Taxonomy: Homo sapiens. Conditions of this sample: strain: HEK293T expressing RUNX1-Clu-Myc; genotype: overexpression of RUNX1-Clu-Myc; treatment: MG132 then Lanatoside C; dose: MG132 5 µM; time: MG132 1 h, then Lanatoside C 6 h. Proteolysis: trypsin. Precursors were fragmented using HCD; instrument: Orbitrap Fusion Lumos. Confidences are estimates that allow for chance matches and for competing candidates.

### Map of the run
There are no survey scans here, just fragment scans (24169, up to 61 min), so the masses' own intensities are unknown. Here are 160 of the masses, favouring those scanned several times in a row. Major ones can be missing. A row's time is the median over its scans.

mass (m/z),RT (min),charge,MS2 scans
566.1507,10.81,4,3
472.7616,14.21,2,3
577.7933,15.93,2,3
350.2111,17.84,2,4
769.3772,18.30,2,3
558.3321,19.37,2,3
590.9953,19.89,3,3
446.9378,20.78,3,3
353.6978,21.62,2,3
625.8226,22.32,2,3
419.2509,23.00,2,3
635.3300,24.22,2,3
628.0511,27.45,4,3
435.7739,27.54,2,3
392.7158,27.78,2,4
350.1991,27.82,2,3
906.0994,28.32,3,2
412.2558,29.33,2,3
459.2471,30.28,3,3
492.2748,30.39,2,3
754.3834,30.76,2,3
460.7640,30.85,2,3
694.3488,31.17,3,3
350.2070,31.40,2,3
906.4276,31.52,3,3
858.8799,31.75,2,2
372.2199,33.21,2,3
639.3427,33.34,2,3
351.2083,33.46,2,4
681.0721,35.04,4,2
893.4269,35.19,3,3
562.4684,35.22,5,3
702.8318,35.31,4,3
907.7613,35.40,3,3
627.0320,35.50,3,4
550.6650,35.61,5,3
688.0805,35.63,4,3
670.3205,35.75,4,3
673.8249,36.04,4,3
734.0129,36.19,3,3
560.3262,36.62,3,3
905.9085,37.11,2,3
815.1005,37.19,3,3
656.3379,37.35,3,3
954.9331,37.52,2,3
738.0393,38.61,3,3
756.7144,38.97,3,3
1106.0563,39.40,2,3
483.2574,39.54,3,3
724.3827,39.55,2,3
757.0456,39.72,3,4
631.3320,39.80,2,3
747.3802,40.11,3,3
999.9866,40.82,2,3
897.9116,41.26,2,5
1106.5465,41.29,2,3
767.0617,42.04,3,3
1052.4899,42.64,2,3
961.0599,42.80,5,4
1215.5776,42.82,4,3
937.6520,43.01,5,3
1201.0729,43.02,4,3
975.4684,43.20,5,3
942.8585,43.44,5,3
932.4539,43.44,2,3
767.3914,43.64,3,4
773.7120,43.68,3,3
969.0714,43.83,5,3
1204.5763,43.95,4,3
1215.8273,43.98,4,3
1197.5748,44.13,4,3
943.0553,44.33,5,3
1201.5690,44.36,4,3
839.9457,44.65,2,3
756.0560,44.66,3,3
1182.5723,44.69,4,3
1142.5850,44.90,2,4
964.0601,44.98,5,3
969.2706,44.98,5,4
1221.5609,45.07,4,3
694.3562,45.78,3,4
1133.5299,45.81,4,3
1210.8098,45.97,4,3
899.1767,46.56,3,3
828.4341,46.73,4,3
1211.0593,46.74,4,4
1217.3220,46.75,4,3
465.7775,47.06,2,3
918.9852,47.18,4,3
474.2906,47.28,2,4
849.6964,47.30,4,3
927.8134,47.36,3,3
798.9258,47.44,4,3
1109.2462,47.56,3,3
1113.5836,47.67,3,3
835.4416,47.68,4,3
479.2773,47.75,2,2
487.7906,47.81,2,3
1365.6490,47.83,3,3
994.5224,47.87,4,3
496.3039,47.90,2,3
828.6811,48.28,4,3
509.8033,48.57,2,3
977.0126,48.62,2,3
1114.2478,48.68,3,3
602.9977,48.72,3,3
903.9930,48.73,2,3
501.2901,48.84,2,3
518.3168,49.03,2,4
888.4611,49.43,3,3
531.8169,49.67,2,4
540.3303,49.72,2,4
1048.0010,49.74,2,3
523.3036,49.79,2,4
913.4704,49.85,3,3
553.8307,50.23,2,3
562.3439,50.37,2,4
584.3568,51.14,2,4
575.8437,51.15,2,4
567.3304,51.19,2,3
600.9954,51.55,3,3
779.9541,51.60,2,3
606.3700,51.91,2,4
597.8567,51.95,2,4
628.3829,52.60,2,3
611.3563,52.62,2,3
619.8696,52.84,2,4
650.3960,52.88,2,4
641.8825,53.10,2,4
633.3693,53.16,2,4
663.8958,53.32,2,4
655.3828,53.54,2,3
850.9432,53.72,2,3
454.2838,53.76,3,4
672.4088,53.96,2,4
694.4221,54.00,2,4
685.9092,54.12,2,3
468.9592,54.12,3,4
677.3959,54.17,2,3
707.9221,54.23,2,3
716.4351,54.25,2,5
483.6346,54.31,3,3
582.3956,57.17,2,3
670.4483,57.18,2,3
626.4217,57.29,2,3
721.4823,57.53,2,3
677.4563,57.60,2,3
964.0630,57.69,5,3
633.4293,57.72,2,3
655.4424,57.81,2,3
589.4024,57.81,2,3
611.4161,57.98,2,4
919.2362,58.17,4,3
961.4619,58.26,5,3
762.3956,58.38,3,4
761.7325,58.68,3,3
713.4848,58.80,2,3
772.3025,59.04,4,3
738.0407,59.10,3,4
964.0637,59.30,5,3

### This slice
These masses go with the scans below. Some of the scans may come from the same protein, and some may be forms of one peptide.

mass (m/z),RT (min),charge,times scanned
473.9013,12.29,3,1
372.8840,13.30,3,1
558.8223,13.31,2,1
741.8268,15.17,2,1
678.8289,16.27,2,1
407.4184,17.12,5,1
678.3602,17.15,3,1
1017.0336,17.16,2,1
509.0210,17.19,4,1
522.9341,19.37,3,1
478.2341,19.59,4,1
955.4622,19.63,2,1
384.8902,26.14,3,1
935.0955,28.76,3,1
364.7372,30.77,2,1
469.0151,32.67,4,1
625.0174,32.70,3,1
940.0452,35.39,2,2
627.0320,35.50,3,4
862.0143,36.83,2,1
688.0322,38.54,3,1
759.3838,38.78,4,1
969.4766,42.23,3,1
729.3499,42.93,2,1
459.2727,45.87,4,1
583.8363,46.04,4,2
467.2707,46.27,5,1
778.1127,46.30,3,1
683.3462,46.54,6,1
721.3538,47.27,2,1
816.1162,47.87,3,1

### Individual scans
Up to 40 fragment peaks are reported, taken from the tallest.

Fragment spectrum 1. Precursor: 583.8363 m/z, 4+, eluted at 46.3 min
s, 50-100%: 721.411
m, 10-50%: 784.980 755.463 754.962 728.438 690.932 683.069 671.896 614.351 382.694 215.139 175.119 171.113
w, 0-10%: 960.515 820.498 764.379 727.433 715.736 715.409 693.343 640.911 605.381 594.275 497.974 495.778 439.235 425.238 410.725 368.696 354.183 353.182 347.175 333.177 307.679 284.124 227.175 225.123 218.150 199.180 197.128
Call: GLN[Deamidated]GRGHALLILRPEELGFLR
Match probability: 0.40
Ion assignments: b2+ (171.113); y1+ (175.119); internal LL-CO (199.180); internal LL (227.175); b7++ (347.175); b8++ (382.694); b9++ (439.235); b10++ (495.778); y5+ (605.381); b17+++ (614.351); y11++ (671.896); y18+++ (683.069); b7+ (693.343); y19+++ (721.411); y12++ (728.438); b8+ (764.379); y13++ (784.980); y14++ (820.498); y8+ (960.515)

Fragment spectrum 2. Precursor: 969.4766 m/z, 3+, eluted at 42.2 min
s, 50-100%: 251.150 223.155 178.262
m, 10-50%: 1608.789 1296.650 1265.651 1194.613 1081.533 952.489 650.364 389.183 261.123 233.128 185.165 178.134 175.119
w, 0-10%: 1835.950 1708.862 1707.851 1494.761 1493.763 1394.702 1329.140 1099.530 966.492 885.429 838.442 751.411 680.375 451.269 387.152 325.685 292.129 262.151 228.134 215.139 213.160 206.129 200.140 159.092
Call: HLPSSDSM[Oxidation]SLKVDVEALENSAGATYIR
Match probability: 0.99
Ion assignments: y1+ (175.119); a2+ (223.155); b2+ (251.150); internal PSSD (387.152); y3+ (451.269); y6+ (680.375); y7+ (751.411); y8+ (838.442); y9+ (952.489); y10+ (1081.533); y11+ (1194.613); y12+ (1265.651); y13+ (1394.702); y14+ (1493.763); y14+ 13C (1494.761); y15+ (1608.789); y16+ (1707.851); y16+ 13C (1708.862); y17+ (1835.950)

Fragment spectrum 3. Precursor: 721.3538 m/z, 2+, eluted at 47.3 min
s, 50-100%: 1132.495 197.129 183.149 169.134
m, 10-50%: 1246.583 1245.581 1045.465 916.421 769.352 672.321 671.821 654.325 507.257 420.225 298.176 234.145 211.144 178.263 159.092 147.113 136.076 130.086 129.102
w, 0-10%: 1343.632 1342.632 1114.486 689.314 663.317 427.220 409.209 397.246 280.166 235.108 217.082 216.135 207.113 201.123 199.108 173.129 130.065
Call: VPLSEFDFSWSK
Match probability: 0.99
Ion assignments: y1-H2O+ (129.102); y1-NH3+ (130.086); y1+ (147.113); imm. W (159.092); a2+ (169.134); internal LS-CO (173.129); internal PL-CO (183.149); b2+ (197.129); internal LS (201.123); internal FS-CO (207.113); internal PL (211.144); y2-H2O+ (216.135); internal SE (217.082); y2+ (234.145); internal FS (235.108); internal PLS-H2O (280.166); internal PLS (298.176); b4+ (397.246); y3+ (420.225); internal PLSE (427.220); y4+ (507.257); y5+ (654.325); y11++ (671.821); y11++ 13C (672.321); internal PLSEFD (689.314); y6+ (769.352); y7+ (916.421); y8+ (1045.465); y9-H2O+ (1114.486); y9+ (1132.495); y10+ (1245.581); y10+ 13C (1246.583); y11+ (1342.632); y11+ 13C (1343.632)

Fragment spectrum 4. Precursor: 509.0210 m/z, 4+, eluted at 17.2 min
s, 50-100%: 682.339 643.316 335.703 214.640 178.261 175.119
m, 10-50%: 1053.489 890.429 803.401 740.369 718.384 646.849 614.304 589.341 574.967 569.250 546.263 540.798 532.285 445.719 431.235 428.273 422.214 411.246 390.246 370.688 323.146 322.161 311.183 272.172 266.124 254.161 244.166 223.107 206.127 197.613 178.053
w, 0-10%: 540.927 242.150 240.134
Call: GPRPIREAGEQGDIEPRR
Match probability: 0.90
Ion assignments: y1+ (175.119); y3-NH3++ (206.127); y3++ (214.640); internal PR (254.161); b3+ (311.183); y5++ (335.703); y3-NH3+ (411.246); y3+ (428.273); b10++ (532.285); y15+++ (574.967); y11++ (614.304); b13++ (682.339); b15++ (803.401)
Probably mixed in: HQGVM[Oxidation]VGM[Oxidation]GQKDSYVGDEAQSKR/5 at m/z 508.64, with b2+ (266.124); b3+ (323.146); y3+ (390.246); b4+ (422.214); b5+ (569.250); y5+ (589.341); y6+ (718.384); y8+ (890.429)

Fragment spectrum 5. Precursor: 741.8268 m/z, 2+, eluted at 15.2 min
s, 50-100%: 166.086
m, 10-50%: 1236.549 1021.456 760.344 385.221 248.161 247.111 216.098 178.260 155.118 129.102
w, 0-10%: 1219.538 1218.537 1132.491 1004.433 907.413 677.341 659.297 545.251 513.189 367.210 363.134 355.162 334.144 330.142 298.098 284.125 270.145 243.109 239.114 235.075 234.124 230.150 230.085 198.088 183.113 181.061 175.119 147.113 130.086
Call: VM[Oxidation]SQNFTNC[Carbamidomethyl]HTK
Match probability: 0.99
Ion assignments: y1-H2O+ (129.102); y1-NH3+ (130.086); y1+ (147.113); b2-CH4SO+ (183.113); y2-H2O+ (230.150); b2+ (247.111); y2+ (248.161); b3-CH4SO+ (270.145); internal SQN (330.142); b3+ (334.144); internal M[Oxidation]SQ (363.134); y3-H2O+ (367.210); y3+ (385.221); internal TNC[Carbamidomethyl]H (513.189); y4+ (545.251); y5+ (659.297); y6+ (760.344); y7+ (907.413); y8-NH3+ (1004.433); y8+ (1021.456); y9-NH3+ (1132.491); y10-H2O+ (1218.537); y10-H2O+ 13C (1219.538); y10+ (1236.549)

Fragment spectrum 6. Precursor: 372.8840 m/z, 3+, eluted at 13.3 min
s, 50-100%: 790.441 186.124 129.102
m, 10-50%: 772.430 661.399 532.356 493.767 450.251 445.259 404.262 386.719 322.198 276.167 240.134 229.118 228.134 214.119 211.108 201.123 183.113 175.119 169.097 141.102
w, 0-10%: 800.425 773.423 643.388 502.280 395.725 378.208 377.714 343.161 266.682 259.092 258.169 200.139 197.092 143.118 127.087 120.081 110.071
Call: LNVEEKKTR
Match probability: 0.99
Ion assignments: y1+ (175.119); internal NV-CO (186.124); a2+ (200.139); internal VE-CO (201.123); b2-NH3+ (211.108); internal NV (214.119); b2+ (228.134); internal VE (229.118); y4-NH3++ (258.169); internal EE (259.092); y4++ (266.682); y2+ (276.167); y5-H2O++ (322.198); internal NVE (343.161); y6-H2O++ (386.719); y6++ (395.725); y3+ (404.262); y7++ (445.259); y8-NH3++ (493.767); y8++ (502.280); y4+ (532.356); y5-H2O+ (643.388); y5+ (661.399); y6-H2O+ (772.430); y6+ (790.441)

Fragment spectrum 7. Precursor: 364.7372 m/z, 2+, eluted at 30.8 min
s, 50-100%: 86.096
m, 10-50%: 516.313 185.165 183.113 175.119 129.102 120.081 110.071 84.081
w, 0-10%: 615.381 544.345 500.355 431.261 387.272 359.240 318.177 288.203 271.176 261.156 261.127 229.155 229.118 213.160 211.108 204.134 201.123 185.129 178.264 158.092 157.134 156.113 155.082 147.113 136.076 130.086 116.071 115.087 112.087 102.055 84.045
Call: IALLGGGK
Match probability: 0.99
Ion assignments: imm. K-NH3 (84.081); imm. L/I (86.096); y1-H2O+ (129.102); y1-NH3+ (130.086); y1+ (147.113); a2+ (157.134); b2+ (185.129); y2+ (204.134); y3+ (261.156); y4+ (318.177); y5+ (431.261); y6+ (544.345); y7+ (615.381)

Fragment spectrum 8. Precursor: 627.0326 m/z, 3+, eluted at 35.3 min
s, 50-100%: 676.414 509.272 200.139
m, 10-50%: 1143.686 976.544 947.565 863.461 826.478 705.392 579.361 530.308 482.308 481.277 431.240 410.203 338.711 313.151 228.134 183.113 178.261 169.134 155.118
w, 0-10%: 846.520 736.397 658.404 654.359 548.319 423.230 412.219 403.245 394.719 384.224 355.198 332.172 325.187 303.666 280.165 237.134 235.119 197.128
Call: NLPPSGAVPVTGIPPHVVK
Match probability: 0.99
Ion assignments: internal VP-CO (169.134); internal VP (197.128); a2+ (200.139); b2+ (228.134); internal PH (235.119); internal HV (237.134); internal PSGA (313.151); b3+ (325.187); internal PPH (332.172); y6++ (338.711); internal PVTG (355.198); internal PPSGA (410.203); internal PSGAV (412.219); internal PPHV (431.240); a5+ (481.277); y4+ (482.308); b5+ (509.272); internal PPHVV (530.308); y5+ (579.361); y6+ (676.414); b8+ (736.397); y17++ (826.478); y8+ (846.520); y9+ (947.565); y11+ (1143.686)

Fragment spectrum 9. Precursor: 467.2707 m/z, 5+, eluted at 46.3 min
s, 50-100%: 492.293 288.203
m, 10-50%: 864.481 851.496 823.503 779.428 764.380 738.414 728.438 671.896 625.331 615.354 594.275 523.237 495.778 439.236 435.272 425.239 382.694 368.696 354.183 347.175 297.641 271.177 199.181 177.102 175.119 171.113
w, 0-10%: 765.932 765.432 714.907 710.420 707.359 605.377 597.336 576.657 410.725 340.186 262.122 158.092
Call: GLN[Deamidated]GRGHALLILRPEELGFLR
Match probability: 0.90
Ion assignments: y1-NH3+ (158.092); b2+ (171.113); y1+ (175.119); y2-NH3+ (271.177); y2+ (288.203); b7++ (347.175); b8++ (382.694); y3+ (435.272); b9++ (439.236); y4+ (492.293); b10++ (495.778); b16+++ (576.657); y5+ (605.377); y10++ (615.354); y11++ (671.896); y12++ (728.438); b8+ (764.380); b16++ (864.481)

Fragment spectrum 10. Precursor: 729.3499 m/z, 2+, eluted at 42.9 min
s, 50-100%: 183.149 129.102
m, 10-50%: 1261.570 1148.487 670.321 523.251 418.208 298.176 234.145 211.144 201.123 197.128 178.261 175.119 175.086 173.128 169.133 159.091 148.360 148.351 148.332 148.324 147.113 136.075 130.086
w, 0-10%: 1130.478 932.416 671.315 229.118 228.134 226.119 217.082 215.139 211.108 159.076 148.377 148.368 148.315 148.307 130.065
Against scan 3, the neutral mass is about 15.99 Da heavier. Shared peaks include scan 3's b2+, y1+ and y2+. Shifted by that mass: that scan's y4+ to 523.251, y5+ to 670.321, y7+ to 932.416, y9+ to 1148.487, y10+ to 1261.570.
Call: VPLSEFDFSW[Oxidation]SK
Match probability: 0.75
Ion assignments: y1-H2O+ (129.102); y1-NH3+ (130.086); y1+ (147.113); imm. W (159.091); a2+ (169.133); b2+ (197.128); y2+ (234.145); internal PLS (298.176); y3-H2O+ (418.208); y4+ (523.251); y5+ (670.321); y7+ (932.416); y9-H2O+ (1130.478); y9+ (1148.487); y10+ (1261.570)

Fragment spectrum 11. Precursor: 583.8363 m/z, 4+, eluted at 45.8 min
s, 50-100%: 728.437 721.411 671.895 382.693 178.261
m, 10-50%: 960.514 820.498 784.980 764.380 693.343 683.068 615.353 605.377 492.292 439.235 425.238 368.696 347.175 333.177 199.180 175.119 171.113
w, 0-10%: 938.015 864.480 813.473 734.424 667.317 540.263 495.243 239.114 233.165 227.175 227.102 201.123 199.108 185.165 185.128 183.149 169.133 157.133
The same neutral mass as scan 9, in a different charge state and at about the same time. Recurring here: scan 9's b9++, b16++, y1+, y4+, y5+, y10++, y11++ and y12++.
Call: GLN[Deamidated]GRGHALLILRPEELGFLR
Match probability: 0.95
Ion assignments: internal AL-CO (157.133); b2+ (171.113); y1+ (175.119); internal AL (185.128); internal PE-CO (199.108); internal LL-CO (199.180); internal PE (227.102); internal LL (227.175); b7++ (347.175); b8++ (382.693); b9++ (439.235); y4+ (492.292); y5+ (605.377); y10++ (615.353); y11++ (671.895); y18+++ (683.068); b7+ (693.343); y19+++ (721.411); y12++ (728.437); y6+ (734.424); b8+ (764.380); y13++ (784.980); y14++ (820.498); b16++ (864.480); y8+ (960.514)

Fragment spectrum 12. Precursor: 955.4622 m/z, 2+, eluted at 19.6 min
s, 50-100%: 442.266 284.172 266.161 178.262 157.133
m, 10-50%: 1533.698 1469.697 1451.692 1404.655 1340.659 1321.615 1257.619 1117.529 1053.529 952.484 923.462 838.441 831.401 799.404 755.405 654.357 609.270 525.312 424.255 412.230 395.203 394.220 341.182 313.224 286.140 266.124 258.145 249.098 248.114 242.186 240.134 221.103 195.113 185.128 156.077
Call: AIKEM[Oxidation]GFTNM[Oxidation]TEIQHK
Match probability: 0.99
Ion assignments: a2+ (157.133); b2+ (185.128); internal KE-H2O (240.134); internal IK (242.186); internal KE (258.145); internal QH (266.124); y2-H2O+ (266.161); y2+ (284.172); b3+ (313.224); y3-H2O+ (394.220); y3-NH3+ (395.203); y3+ (412.230); b4-H2O+ (424.255); b4+ (442.266); y4+ (525.312); y5+ (654.357); y6+ (755.405); y7-CH4SO+ (838.441); precursor-CH4SO++ (923.462); y8-CH4SO+ (952.484); y9-CH4SO+ (1053.529); y9+ (1117.529); y11-CH4SO+ (1257.619); y11+ (1321.615); y12-CH4SO+ (1404.655); y13-CH4SO+ (1533.698)

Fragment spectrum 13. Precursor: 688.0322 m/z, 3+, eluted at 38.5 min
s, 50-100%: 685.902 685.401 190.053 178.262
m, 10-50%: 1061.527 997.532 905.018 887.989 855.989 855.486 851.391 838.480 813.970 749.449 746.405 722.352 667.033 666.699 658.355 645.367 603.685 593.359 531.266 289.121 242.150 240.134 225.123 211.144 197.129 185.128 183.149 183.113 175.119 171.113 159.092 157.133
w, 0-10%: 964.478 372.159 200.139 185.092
Call: [Acetyl]-M[Oxidation]VM[Oxidation]EKPSPLLVGREFVR
Match probability: 0.90
Ion assignments: y1+ (175.119); b1+ (190.053); b2-CH4SO+ (225.123); b2+ (289.121); b3-CH4SO+ (372.159); y10++ (593.359); precursor-CH4SO+++ (666.699); precursor-CH4SO+++ 13C (667.033); y12++ (685.401); y12++ 13C (685.902); y13++ (749.449); y14++ (813.970)

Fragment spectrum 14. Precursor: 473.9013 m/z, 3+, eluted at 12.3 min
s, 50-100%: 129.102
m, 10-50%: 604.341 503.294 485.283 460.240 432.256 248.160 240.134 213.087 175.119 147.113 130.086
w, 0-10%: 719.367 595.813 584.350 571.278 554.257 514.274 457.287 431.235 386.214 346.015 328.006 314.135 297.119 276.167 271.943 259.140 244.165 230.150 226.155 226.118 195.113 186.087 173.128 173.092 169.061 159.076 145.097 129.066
Call: RKM[Oxidation]VNDAEPDTK
Match probability: 0.90
Ion assignments: y1-H2O+ (129.102); y1-NH3+ (130.086); y1+ (147.113); y3-H2O++ (173.092); y2-H2O+ (230.150); y2+ (248.160); internal PDT (314.135); y4+ (460.240); b4-NH3+ (514.274); y5-H2O+ (571.278)

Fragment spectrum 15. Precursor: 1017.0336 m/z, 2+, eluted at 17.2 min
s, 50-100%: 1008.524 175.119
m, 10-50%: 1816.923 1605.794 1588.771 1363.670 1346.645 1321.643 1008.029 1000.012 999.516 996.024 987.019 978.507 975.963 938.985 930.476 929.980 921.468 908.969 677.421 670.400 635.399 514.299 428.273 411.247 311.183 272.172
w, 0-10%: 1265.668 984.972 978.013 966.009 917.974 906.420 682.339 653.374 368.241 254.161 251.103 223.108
Same neutral mass as scan 4, in a different charge state and at about the same time. The peaks in common include scan 4's b3+, b13++, y1+ and y3+.
Call: GPRPIREAGEQGDIEPRR
Match probability: 0.90
Ion assignments: y1+ (175.119); internal PR (254.161); b3+ (311.183); y3-NH3+ (411.247); y3+ (428.273); y5-NH3+ (653.374); y5+ (670.400); b6+ (677.421); b13++ (682.339); b17-NH3++ (921.468); b17++ (929.980); b17++ 13C (930.476); precursor-H2O++ (1008.029); precursor-NH3++ (1008.524); b13-NH3+ (1346.645); b13+ (1363.670); b15-NH3+ (1588.771); b15+ (1605.794)

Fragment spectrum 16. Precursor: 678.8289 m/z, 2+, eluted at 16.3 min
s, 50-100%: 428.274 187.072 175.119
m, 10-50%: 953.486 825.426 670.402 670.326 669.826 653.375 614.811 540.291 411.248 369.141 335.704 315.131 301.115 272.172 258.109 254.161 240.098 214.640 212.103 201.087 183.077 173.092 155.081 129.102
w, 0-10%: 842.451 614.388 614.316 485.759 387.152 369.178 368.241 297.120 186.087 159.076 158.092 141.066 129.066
Relative to scan 15, the neutral mass is about 676.41 Da lighter. The peaks in common include that scan's y1+, y3+ and y5+.
Call: EAGEQGDIEPRR
Match probability: 0.99
Ion assignments: internal AG (129.066); y1-NH3+ (158.092); internal GE-CO (159.076); a2+ (173.092); y1+ (175.119); b2-H2O+ (183.077); internal QG (186.087); internal GE (187.072); b2+ (201.087); b3-H2O+ (240.098); internal PR (254.161); b3+ (258.109); internal GEQ-H2O (297.120); internal QGD (301.115); internal GEQ (315.131); b4-H2O+ (369.141); b4+ (387.152); y3-NH3+ (411.248); y3+ (428.274); y8++ (485.759); y4-NH3+ (540.291); y11++ (614.316); y5-NH3+ (653.375); precursor-H2O++ (669.826); precursor-H2O++ 13C (670.326); y5+ (670.402); y7-NH3+ (825.426); y7+ (842.451); y8-NH3+ (953.486)

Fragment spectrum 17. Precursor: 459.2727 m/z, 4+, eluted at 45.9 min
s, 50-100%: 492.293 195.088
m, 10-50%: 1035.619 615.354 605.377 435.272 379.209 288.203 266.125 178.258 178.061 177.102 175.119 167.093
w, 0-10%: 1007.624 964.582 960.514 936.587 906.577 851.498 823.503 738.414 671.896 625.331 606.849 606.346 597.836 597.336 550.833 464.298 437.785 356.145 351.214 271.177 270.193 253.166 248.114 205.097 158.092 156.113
Compared with scan 11, this peptide measures about 498.25 Da lighter. Recurring here: that scan's y1+ and y8+. Moved by the same mass, divided by the ion's charge: scan 11's b7+ to 195.088 (b2+ here), b8+ to 266.125 (b3+ here), b16++ to 615.354 (b11++ here).
Call: GHALLILRPEELGFLR
Match probability: 0.99
Ion assignments: y1-NH3+ (158.092); a2+ (167.093); y1+ (175.119); internal GF-CO (177.102); b2+ (195.088); internal GF (205.097); b3-H2O+ (248.114); b3+ (266.125); y2-H2O+ (270.193); y2-NH3+ (271.177); y2+ (288.203); a4+ (351.214); internal PEE (356.145); b4+ (379.209); y3+ (435.272); b8++ (437.785); a5+ (464.298); b5+ (492.293); b10++ (550.833); b6+ (605.377); b11-H2O++ (606.346); b11-H2O++ 13C (606.849); b11++ (615.354); b12++ (671.896); y8+ (960.514)

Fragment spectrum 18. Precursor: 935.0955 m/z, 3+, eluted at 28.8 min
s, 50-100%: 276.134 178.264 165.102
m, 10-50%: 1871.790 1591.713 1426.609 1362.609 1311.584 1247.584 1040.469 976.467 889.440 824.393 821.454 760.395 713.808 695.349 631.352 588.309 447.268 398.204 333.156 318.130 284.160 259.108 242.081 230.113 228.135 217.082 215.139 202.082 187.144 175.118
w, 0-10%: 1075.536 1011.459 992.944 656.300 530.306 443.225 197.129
Call: FQGASNLTLSETQN[Deamidated]GDVSEETM[Oxidation]GSRK
Match probability: 0.90
Ion assignments: b2-NH3+ (259.108); b2+ (276.134); internal SET (318.130); b3+ (333.156); y4+ (447.268); y5-CH4SO+ (530.306); y6-CH4SO+ (631.352); y12++ (656.300); y6+ (695.349); y13++ (713.808); y7-CH4SO+ (760.395); y7+ (824.393); y8-CH4SO+ (889.440); y9-CH4SO+ (976.467); y18++ (992.944); y9+ (1040.469); y10-CH4SO+ (1075.536); y12-CH4SO+ (1247.584); y12+ (1311.584); y13-CH4SO+ (1362.609); y13+ (1426.609); y15-CH4SO+ (1591.713); y17+ (1871.790)

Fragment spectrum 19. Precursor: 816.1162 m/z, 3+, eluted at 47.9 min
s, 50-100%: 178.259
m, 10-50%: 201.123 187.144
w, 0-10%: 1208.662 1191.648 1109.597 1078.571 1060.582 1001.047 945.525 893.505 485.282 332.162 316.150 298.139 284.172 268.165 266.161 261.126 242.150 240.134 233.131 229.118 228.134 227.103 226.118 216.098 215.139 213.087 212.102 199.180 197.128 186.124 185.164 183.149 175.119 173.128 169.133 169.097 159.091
Call: ISDIQSQLEKLIEKNYFLHK
Match probability: 0.90
Ion assignments: a2+ (173.128); b2+ (201.123); y2-H2O+ (266.161); y2+ (284.172); b3-H2O+ (298.139); b3+ (316.150); y14-NH3++ (893.505); y15++ (945.525); y16-NH3++ (1001.047); y8+ (1078.571); y9+ (1191.648)

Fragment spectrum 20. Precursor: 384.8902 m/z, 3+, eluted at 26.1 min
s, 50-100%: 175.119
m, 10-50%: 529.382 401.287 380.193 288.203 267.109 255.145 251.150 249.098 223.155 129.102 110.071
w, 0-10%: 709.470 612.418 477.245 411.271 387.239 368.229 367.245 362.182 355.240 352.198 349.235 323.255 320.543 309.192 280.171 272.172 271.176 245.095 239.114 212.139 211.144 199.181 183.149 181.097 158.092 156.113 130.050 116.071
Call: [Acetyl]-SHLPM[Oxidation]KLLR
Match probability: 0.99
Ion assignments: imm. H (110.071); b1+ (130.050); y1-NH3+ (158.092); y1+ (175.119); internal LP-CO (183.149); internal LP (211.144); internal HL-CO (223.155); a2+ (239.114); internal PM[Oxidation] (245.095); b2-H2O+ (249.098); internal HL (251.150); b2+ (267.109); y2-NH3+ (271.176); y2+ (288.203); a3+ (352.198); y6-CH4SO++ (355.240); b3-H2O+ (362.182); b3+ (380.193); y6++ (387.239); y3+ (401.287); b4+ (477.245); y4+ (529.382); y5-CH4SO+ (612.418); y6-CH4SO+ (709.470)

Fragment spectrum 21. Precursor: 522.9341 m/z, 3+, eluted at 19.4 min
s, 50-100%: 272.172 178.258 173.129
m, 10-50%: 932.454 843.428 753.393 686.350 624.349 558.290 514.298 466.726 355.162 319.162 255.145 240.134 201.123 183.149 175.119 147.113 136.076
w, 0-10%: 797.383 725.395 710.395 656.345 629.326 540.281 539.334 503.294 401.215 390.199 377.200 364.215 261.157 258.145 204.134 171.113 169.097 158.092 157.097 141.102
Call: PIREAGEQGDIEPR
Match probability: 0.99
Ion assignments: y1-NH3+ (158.092); y1+ (175.119); a2+ (183.149); b4-NH3++ (240.134); y2-NH3+ (255.145); y2+ (272.172); b7++ (377.200); y3+ (401.215); y4+ (514.298); b6+ (624.349); y5+ (629.326); y6+ (686.350); a7+ (725.395); b7+ (753.393); y7-NH3+ (797.383)

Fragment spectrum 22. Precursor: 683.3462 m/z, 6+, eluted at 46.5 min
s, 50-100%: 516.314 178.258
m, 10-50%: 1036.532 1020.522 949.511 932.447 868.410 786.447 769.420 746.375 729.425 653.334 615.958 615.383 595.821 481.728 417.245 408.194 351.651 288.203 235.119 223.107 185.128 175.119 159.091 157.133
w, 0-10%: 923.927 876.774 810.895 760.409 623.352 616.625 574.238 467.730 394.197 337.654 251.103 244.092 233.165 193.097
Call: HPDSHQLFIGNLPHEVDKSELKDFFQSYGNVVELR
Match probability: 0.90
Ion assignments: y1+ (175.119); internal SY-CO (223.107); b2+ (235.119); internal SY (251.103); y2+ (288.203); b6++ (351.651); b7++ (408.194); y3+ (417.245); b8++ (481.728); y4+ (516.314); b5+ (574.238); y5+ (615.383); y6+ (729.425); y7-NH3+ (769.420); y7+ (786.447); y8+ (949.511)

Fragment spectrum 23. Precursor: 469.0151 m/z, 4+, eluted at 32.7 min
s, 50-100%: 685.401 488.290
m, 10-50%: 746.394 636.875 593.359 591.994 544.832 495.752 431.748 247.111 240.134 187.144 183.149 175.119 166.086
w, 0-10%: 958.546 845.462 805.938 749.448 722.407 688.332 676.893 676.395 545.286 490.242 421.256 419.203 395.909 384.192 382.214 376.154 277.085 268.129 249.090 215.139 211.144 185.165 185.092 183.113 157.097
Against scan 13, this peptide measures about 189.04 Da lighter. The peaks in common include that scan's y1+, y10++, y12++ and y13++.
Call: VM[Oxidation]EKPSPLLVGREFVR
Match probability: 0.99
Ion assignments: internal VG (157.097); y1+ (175.119); b2-CH4SO+ (183.113); internal PL-CO (183.149); internal PS (185.092); internal PL (211.144); b2+ (247.111); internal M[Oxidation]E-CO (249.090); internal M[Oxidation]E (277.085); b3+ (376.154); y6++ (382.214); b7-H2O++ (384.192); y10+++ (395.909); y3+ (421.256); y7++ (431.748); y8++ (488.290); internal GREF (490.242); y9++ (544.832); y15+++ (591.994); y10++ (593.359); y11++ (636.875); y12-H2O++ (676.395); y12-NH3++ (676.893); y12++ (685.401); b6+ (688.332); y6-NH3+ (746.394); y13++ (749.448); y7-NH3+ (845.462); y8-NH3+ (958.546)

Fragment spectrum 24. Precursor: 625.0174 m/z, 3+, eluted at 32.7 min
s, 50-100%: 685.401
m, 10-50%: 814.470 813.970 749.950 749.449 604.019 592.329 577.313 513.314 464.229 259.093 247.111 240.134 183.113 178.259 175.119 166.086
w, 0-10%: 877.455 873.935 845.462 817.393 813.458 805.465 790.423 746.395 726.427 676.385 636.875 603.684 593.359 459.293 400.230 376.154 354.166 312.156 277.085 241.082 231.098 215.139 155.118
The same neutral mass as scan 23, at another charge and at about the same time. Recurring here: scan 23's b2+, b3+, y1+, y10++, y11++, y12++ and y13++.
Call: VM[Oxidation]EKPSPLLVGREFVR
Match probability: 0.90
Ion assignments: y1+ (175.119); b2-CH4SO+ (183.113); b2+ (247.111); b3-CH4SO+ (312.156); b3+ (376.154); y10++ (593.359); precursor-CH4SO+++ (603.684); precursor-CH4SO+++ 13C (604.019); y11++ (636.875); y12++ (685.401); y6-NH3+ (746.395); y13++ (749.449); y13++ 13C (749.950); y14-NH3++ (805.465); y14++ (813.970); y14++ 13C (814.470); y7-NH3+ (845.462)

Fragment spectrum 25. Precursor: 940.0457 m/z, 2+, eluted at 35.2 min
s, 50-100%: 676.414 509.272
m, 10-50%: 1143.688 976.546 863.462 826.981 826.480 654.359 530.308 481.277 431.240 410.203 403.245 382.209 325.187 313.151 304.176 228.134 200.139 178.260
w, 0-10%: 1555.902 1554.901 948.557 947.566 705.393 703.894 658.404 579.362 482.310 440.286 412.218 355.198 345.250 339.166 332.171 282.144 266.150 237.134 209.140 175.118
The same neutral mass as scan 8, at another charge and at about the same time. The peaks in common include that scan's b3+, b5+, y4+, y5+, y6+, y9+, y11+ and y17++.
Call: NLPPSGAVPVTGIPPHVVK
Match probability: 0.99
Ion assignments: a2+ (200.139); internal HV-CO (209.140); b2+ (228.134); internal HV (237.134); internal PPS (282.144); internal PSGA (313.151); b3+ (325.187); internal PPH (332.171); internal PPSG (339.166); y3+ (345.250); internal PVTG (355.198); internal PPSGA (410.203); internal PSGAV (412.218); internal PPHV (431.240); a5+ (481.277); y4+ (482.310); b5+ (509.272); internal PPHVV (530.308); y5+ (579.362); y6+ (676.414); y17++ (826.480); y17++ 13C (826.981); y9+ (947.566); y11+ (1143.688); y16+ (1554.901); y16+ 13C (1555.902)

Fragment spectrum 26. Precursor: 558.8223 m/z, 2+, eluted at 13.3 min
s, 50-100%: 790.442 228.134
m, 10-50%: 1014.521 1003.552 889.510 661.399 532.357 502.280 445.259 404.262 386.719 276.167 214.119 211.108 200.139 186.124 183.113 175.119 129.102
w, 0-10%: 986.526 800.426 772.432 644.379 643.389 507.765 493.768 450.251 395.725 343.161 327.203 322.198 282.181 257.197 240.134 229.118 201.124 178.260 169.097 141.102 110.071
Same neutral mass as scan 6, in a different charge state and at about the same time. Recurring here: scan 6's y2+, y3+, y4+, y5+, y6+, y6++, y7++ and y8++.
Call: LNVEEKKTR
Match probability: 0.99
Ion assignments: y1+ (175.119); internal NV-CO (186.124); a2+ (200.139); internal VE-CO (201.124); b2-NH3+ (211.108); internal NV (214.119); b2+ (228.134); internal VE (229.118); internal KK (257.197); y2+ (276.167); y5-H2O++ (322.198); b3+ (327.203); internal NVE (343.161); y6-H2O++ (386.719); y6++ (395.725); y3+ (404.262); y7++ (445.259); y8-NH3++ (493.768); y8++ (502.280); y4+ (532.357); y5-H2O+ (643.389); y5-NH3+ (644.379); y5+ (661.399); y6-H2O+ (772.432); y6+ (790.442); y7+ (889.510); y8-NH3+ (986.526); y8+ (1003.552)

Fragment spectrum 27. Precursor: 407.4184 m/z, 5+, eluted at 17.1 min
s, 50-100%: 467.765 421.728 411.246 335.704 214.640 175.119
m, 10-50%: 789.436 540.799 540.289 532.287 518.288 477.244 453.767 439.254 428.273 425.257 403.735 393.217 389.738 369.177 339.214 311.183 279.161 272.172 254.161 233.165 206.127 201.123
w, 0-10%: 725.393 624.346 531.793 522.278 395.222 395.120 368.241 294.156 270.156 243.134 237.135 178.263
Same neutral mass as scan 4, in a different charge state and at about the same time. The peaks in common include scan 4's b3+, b10++, y1+, y3+, y3++ and y5++.
Call: GPRPIREAGEQGDIEPRR
Match probability: 0.99
Ion assignments: y1+ (175.119); y3-NH3++ (206.127); y3++ (214.640); internal IE (243.134); internal PR (254.161); y4-H2O++ (270.156); y4++ (279.161); b3-NH3+ (294.156); b3+ (311.183); y5++ (335.704); b6++ (339.214); y6++ (393.217); b7-NH3++ (395.222); b7++ (403.735); y3-NH3+ (411.246); y7++ (421.728); y3+ (428.273); b8++ (439.254); b9++ (467.765); y8-NH3++ (477.244); b10++ (532.287); y4-NH3+ (540.289); internal PIREAG (624.346); b7-NH3+ (789.436)

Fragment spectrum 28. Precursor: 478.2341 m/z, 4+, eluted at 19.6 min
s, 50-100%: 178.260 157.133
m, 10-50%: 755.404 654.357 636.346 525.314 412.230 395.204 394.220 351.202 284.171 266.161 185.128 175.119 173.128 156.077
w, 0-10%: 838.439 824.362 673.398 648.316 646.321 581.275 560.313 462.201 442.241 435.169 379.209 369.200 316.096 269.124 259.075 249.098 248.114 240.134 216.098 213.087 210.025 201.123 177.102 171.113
Same neutral mass as scan 12, at another charge and at about the same time. The peaks in common include scan 12's b2+, y2+, y3+, y4+, y5+ and y6+.
Call: AIKEM[Oxidation]GFTNM[Oxidation]TEIQHK
Match probability: 0.90
Ion assignments: a2+ (157.133); b2+ (185.128); internal TN (216.098); y2-H2O+ (266.161); y2+ (284.171); y6-H2O++ (369.200); internal IQH (379.209); y3-H2O+ (394.220); y3-NH3+ (395.204); y3+ (412.230); internal KEM[Oxidation]G (462.201); y4+ (525.314); y5-H2O+ (636.346); b6+ (646.321); y5+ (654.357); y6+ (755.404); y7-CH4SO+ (838.439)

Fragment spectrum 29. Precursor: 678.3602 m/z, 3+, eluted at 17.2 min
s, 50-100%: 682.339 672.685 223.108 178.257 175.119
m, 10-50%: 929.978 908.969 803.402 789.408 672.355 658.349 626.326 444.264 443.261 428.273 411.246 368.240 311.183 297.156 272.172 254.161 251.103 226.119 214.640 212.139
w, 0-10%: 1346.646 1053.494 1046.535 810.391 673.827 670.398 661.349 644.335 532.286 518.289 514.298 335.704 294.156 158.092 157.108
Same neutral mass as scan 27, in a different charge state and at about the same time. Shared peaks include that scan's b3+, b10++, y1+, y3+, y3++ and y5++.
Call: GPRPIREAGEQGDIEPRR
Match probability: 0.90
Ion assignments: y1-H2O+ (157.108); y1-NH3+ (158.092); y1+ (175.119); y3++ (214.640); internal PR (254.161); b3-NH3+ (294.156); b3+ (311.183); y5++ (335.704); y3-NH3+ (411.246); y3+ (428.273); b10++ (532.286); y5+ (670.398); precursor-H2O+++ (672.355); precursor-NH3+++ (672.685); b13-NH3++ (673.827); b13++ (682.339); b15++ (803.402); b17++ (929.978); b10-NH3+ (1046.535); b13-NH3+ (1346.646)

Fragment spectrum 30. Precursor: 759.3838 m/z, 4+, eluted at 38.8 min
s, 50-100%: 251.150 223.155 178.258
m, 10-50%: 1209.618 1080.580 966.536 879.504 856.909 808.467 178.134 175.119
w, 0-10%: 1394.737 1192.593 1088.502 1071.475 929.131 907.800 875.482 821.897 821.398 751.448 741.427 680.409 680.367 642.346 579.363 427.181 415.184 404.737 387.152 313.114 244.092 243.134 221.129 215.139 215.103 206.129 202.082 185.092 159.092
Compared with scan 2, this peptide measures about 128.10 Da heavier. The peaks in common include scan 2's b2+. Shifted by that mass: that scan's y3+ to 579.363 (y4+ here), y6+ to 808.467 (y7+ here), y7+ to 879.504 (y8+ here), y8+ to 966.536 (y9+ here), y9+ to 1080.580 (y10+ here).
Call: HLPSSDSM[Oxidation]SLKVDVEALENSAGATYIRK
Match probability: 0.90
Ion assignments: internal PS (185.092); internal NS (202.082); internal VD (215.103); internal LE-CO (215.139); a2+ (223.155); internal LE (243.134); internal EN (244.092); b2+ (251.150); internal PSSD (387.152); y7++ (404.737); internal DVEA (415.184); b8-H2O++ (427.181); y4+ (579.363); y5+ (680.409); y6+ (751.448); y7+ (808.467); b15++ (821.398); b15++ 13C (821.897); b16++ (856.909); y8+ (879.504); y9+ (966.536); b10+ (1071.475); y10+ (1080.580); y11-NH3+ (1192.593); y11+ (1209.618)

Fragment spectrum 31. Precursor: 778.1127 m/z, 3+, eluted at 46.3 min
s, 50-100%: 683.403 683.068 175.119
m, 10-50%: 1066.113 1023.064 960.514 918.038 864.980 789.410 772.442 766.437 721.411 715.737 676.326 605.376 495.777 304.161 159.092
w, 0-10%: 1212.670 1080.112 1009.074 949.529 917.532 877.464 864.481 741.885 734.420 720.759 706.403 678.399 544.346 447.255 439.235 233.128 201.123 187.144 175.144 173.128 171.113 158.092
Same neutral mass as scan 11, at another charge and at about the same time. The peaks in common include scan 11's b9++, b16++, y1+, y5+, y6+, y8+, y18+++ and y19+++.
Call: GLN[Deamidated]GRGHALLILRPEELGFLR
Match probability: 0.90
Ion assignments: y1-NH3+ (158.092); b2+ (171.113); y1+ (175.119); b9++ (439.235); b10++ (495.777); y5+ (605.376); b13-NH3++ (678.399); y18+++ (683.068); y18+++ 13C (683.403); y19+++ (721.411); y6+ (734.420); precursor-NH3+++ (772.442); b16++ (864.481); b16++ 13C (864.980); b9+ (877.464); y16++ (917.532); y16++ 13C (918.038); b18++ (949.529); y8+ (960.514); b19++ (1023.064); y10-NH3+ (1212.670)

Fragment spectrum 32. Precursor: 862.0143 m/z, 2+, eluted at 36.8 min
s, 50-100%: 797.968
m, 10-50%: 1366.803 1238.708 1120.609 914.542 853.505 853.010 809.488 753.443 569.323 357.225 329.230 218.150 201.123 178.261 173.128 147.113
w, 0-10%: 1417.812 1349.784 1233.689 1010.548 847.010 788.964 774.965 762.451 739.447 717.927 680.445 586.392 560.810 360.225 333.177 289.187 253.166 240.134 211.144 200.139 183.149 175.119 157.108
Call: SIRPLLEGRDLLAAAK
Match probability: 0.99
Ion assignments: y1+ (147.113); a2+ (173.128); internal PL-CO (183.149); y2-H2O+ (200.139); b2+ (201.123); internal PL (211.144); y2+ (218.150); y3+ (289.187); a3+ (329.230); b3+ (357.225); y4+ (360.225); b10-NH3++ (560.810); b10++ (569.323); y6+ (586.392); b6+ (680.445); b13++ (717.927); b14++ (753.443); b15++ (788.964); b7+ (809.488); precursor-H2O++ (853.010); precursor-NH3++ (853.505); y9+ (914.542); b10-NH3+ (1120.609); b11-NH3+ (1233.689); y13-NH3+ (1349.784); y13+ (1366.803); b13-NH3+ (1417.812)

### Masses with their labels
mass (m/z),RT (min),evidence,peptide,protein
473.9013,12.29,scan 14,RKM[Oxidation]VNDAEPDTK,DDX18
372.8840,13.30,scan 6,LNVEEKKTR,G3BP1 (or a close relative)
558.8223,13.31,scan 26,LNVEEKKTR,G3BP1 (or a close relative)
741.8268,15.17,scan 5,VM[Oxidation]SQNFTNC[Carbamidomethyl]HTK,G3BP1
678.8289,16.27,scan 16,EAGEQGDIEPRR,G3BP1
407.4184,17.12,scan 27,GPRPIREAGEQGDIEPRR,G3BP1
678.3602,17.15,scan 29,GPRPIREAGEQGDIEPRR,G3BP1
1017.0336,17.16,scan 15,GPRPIREAGEQGDIEPRR,G3BP1
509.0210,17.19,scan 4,GPRPIREAGEQGDIEPRR,G3BP1
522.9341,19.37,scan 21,PIREAGEQGDIEPR,G3BP1
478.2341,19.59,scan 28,AIKEM[Oxidation]GFTNM[Oxidation]TEIQHK,DDX18
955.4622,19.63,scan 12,AIKEM[Oxidation]GFTNM[Oxidation]TEIQHK,DDX18
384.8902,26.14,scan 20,[Acetyl]-SHLPM[Oxidation]KLLR,DDX18
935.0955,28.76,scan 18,FQGASNLTLSETQN[Deamidated]GDVSEETM[Oxidation]GSRK,DDX18
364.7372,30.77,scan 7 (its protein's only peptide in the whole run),IALLGGGK,GTF2H4 (rests on one peptide)
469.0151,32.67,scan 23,VM[Oxidation]EKPSPLLVGREFVR,G3BP1 (or a close relative)
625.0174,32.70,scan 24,VM[Oxidation]EKPSPLLVGREFVR,G3BP1 (or a close relative)
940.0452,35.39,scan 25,NLPPSGAVPVTGIPPHVVK,G3BP1
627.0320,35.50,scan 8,NLPPSGAVPVTGIPPHVVK,G3BP1
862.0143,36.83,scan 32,SIRPLLEGRDLLAAAK,DDX18
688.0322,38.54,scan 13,[Acetyl]-M[Oxidation]VM[Oxidation]EKPSPLLVGREFVR,G3BP1 (or a close relative)
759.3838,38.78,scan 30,HLPSSDSM[Oxidation]SLKVDVEALENSAGATYIRK,SRP72
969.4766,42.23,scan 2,HLPSSDSM[Oxidation]SLKVDVEALENSAGATYIR,SRP72
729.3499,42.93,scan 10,VPLSEFDFSW[Oxidation]SK (uncertain),"DDX18, if the peptide is right"
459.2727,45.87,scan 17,GHALLILRPEELGFLR,DDX18
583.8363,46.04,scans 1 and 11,GLN[Deamidated]GRGHALLILRPEELGFLR,DDX18
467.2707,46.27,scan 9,GLN[Deamidated]GRGHALLILRPEELGFLR,DDX18
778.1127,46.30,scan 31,GLN[Deamidated]GRGHALLILRPEELGFLR,DDX18
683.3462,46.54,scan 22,HPDSHQLFIGNLPHEVDKSELKDFFQSYGNVVELR,G3BP1
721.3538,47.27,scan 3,VPLSEFDFSWSK,DDX18
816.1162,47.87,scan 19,ISDIQSQLEKLIEKNYFLHK,DDX18

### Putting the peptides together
- Scans 2 and 30: 2 peptides of Signal recognition particle subunit SRP72 (SRP72, O76094). These scans cover residues 505-532 of its 671 residues.
- Scans 3, 9, 11, 12, 14, 17, 18, 19, 20, 28, 31 and 32: 9 peptides of ATP-dependent RNA helicase DDX18 (DDX18, Q9NVP1). These scans cover residues 2-10, 27-52, 115-126, 193-224, 519-539 and 546-577 of its 670 residues. Scans 1 and 10 may belong here too.
- Scans 4, 5, 6, 8, 13, 15, 16, 21, 22, 23, 24, 25, 26, 27 and 29: 9 peptides of Ras GTPase-activating protein-binding protein 1 (G3BP1, Q13283). These scans cover residues 1-17, 65-76, 258-276, 315-332, 336-370 and 408-416 of its 466 residues. 3 of the peptides could also come from a close relative.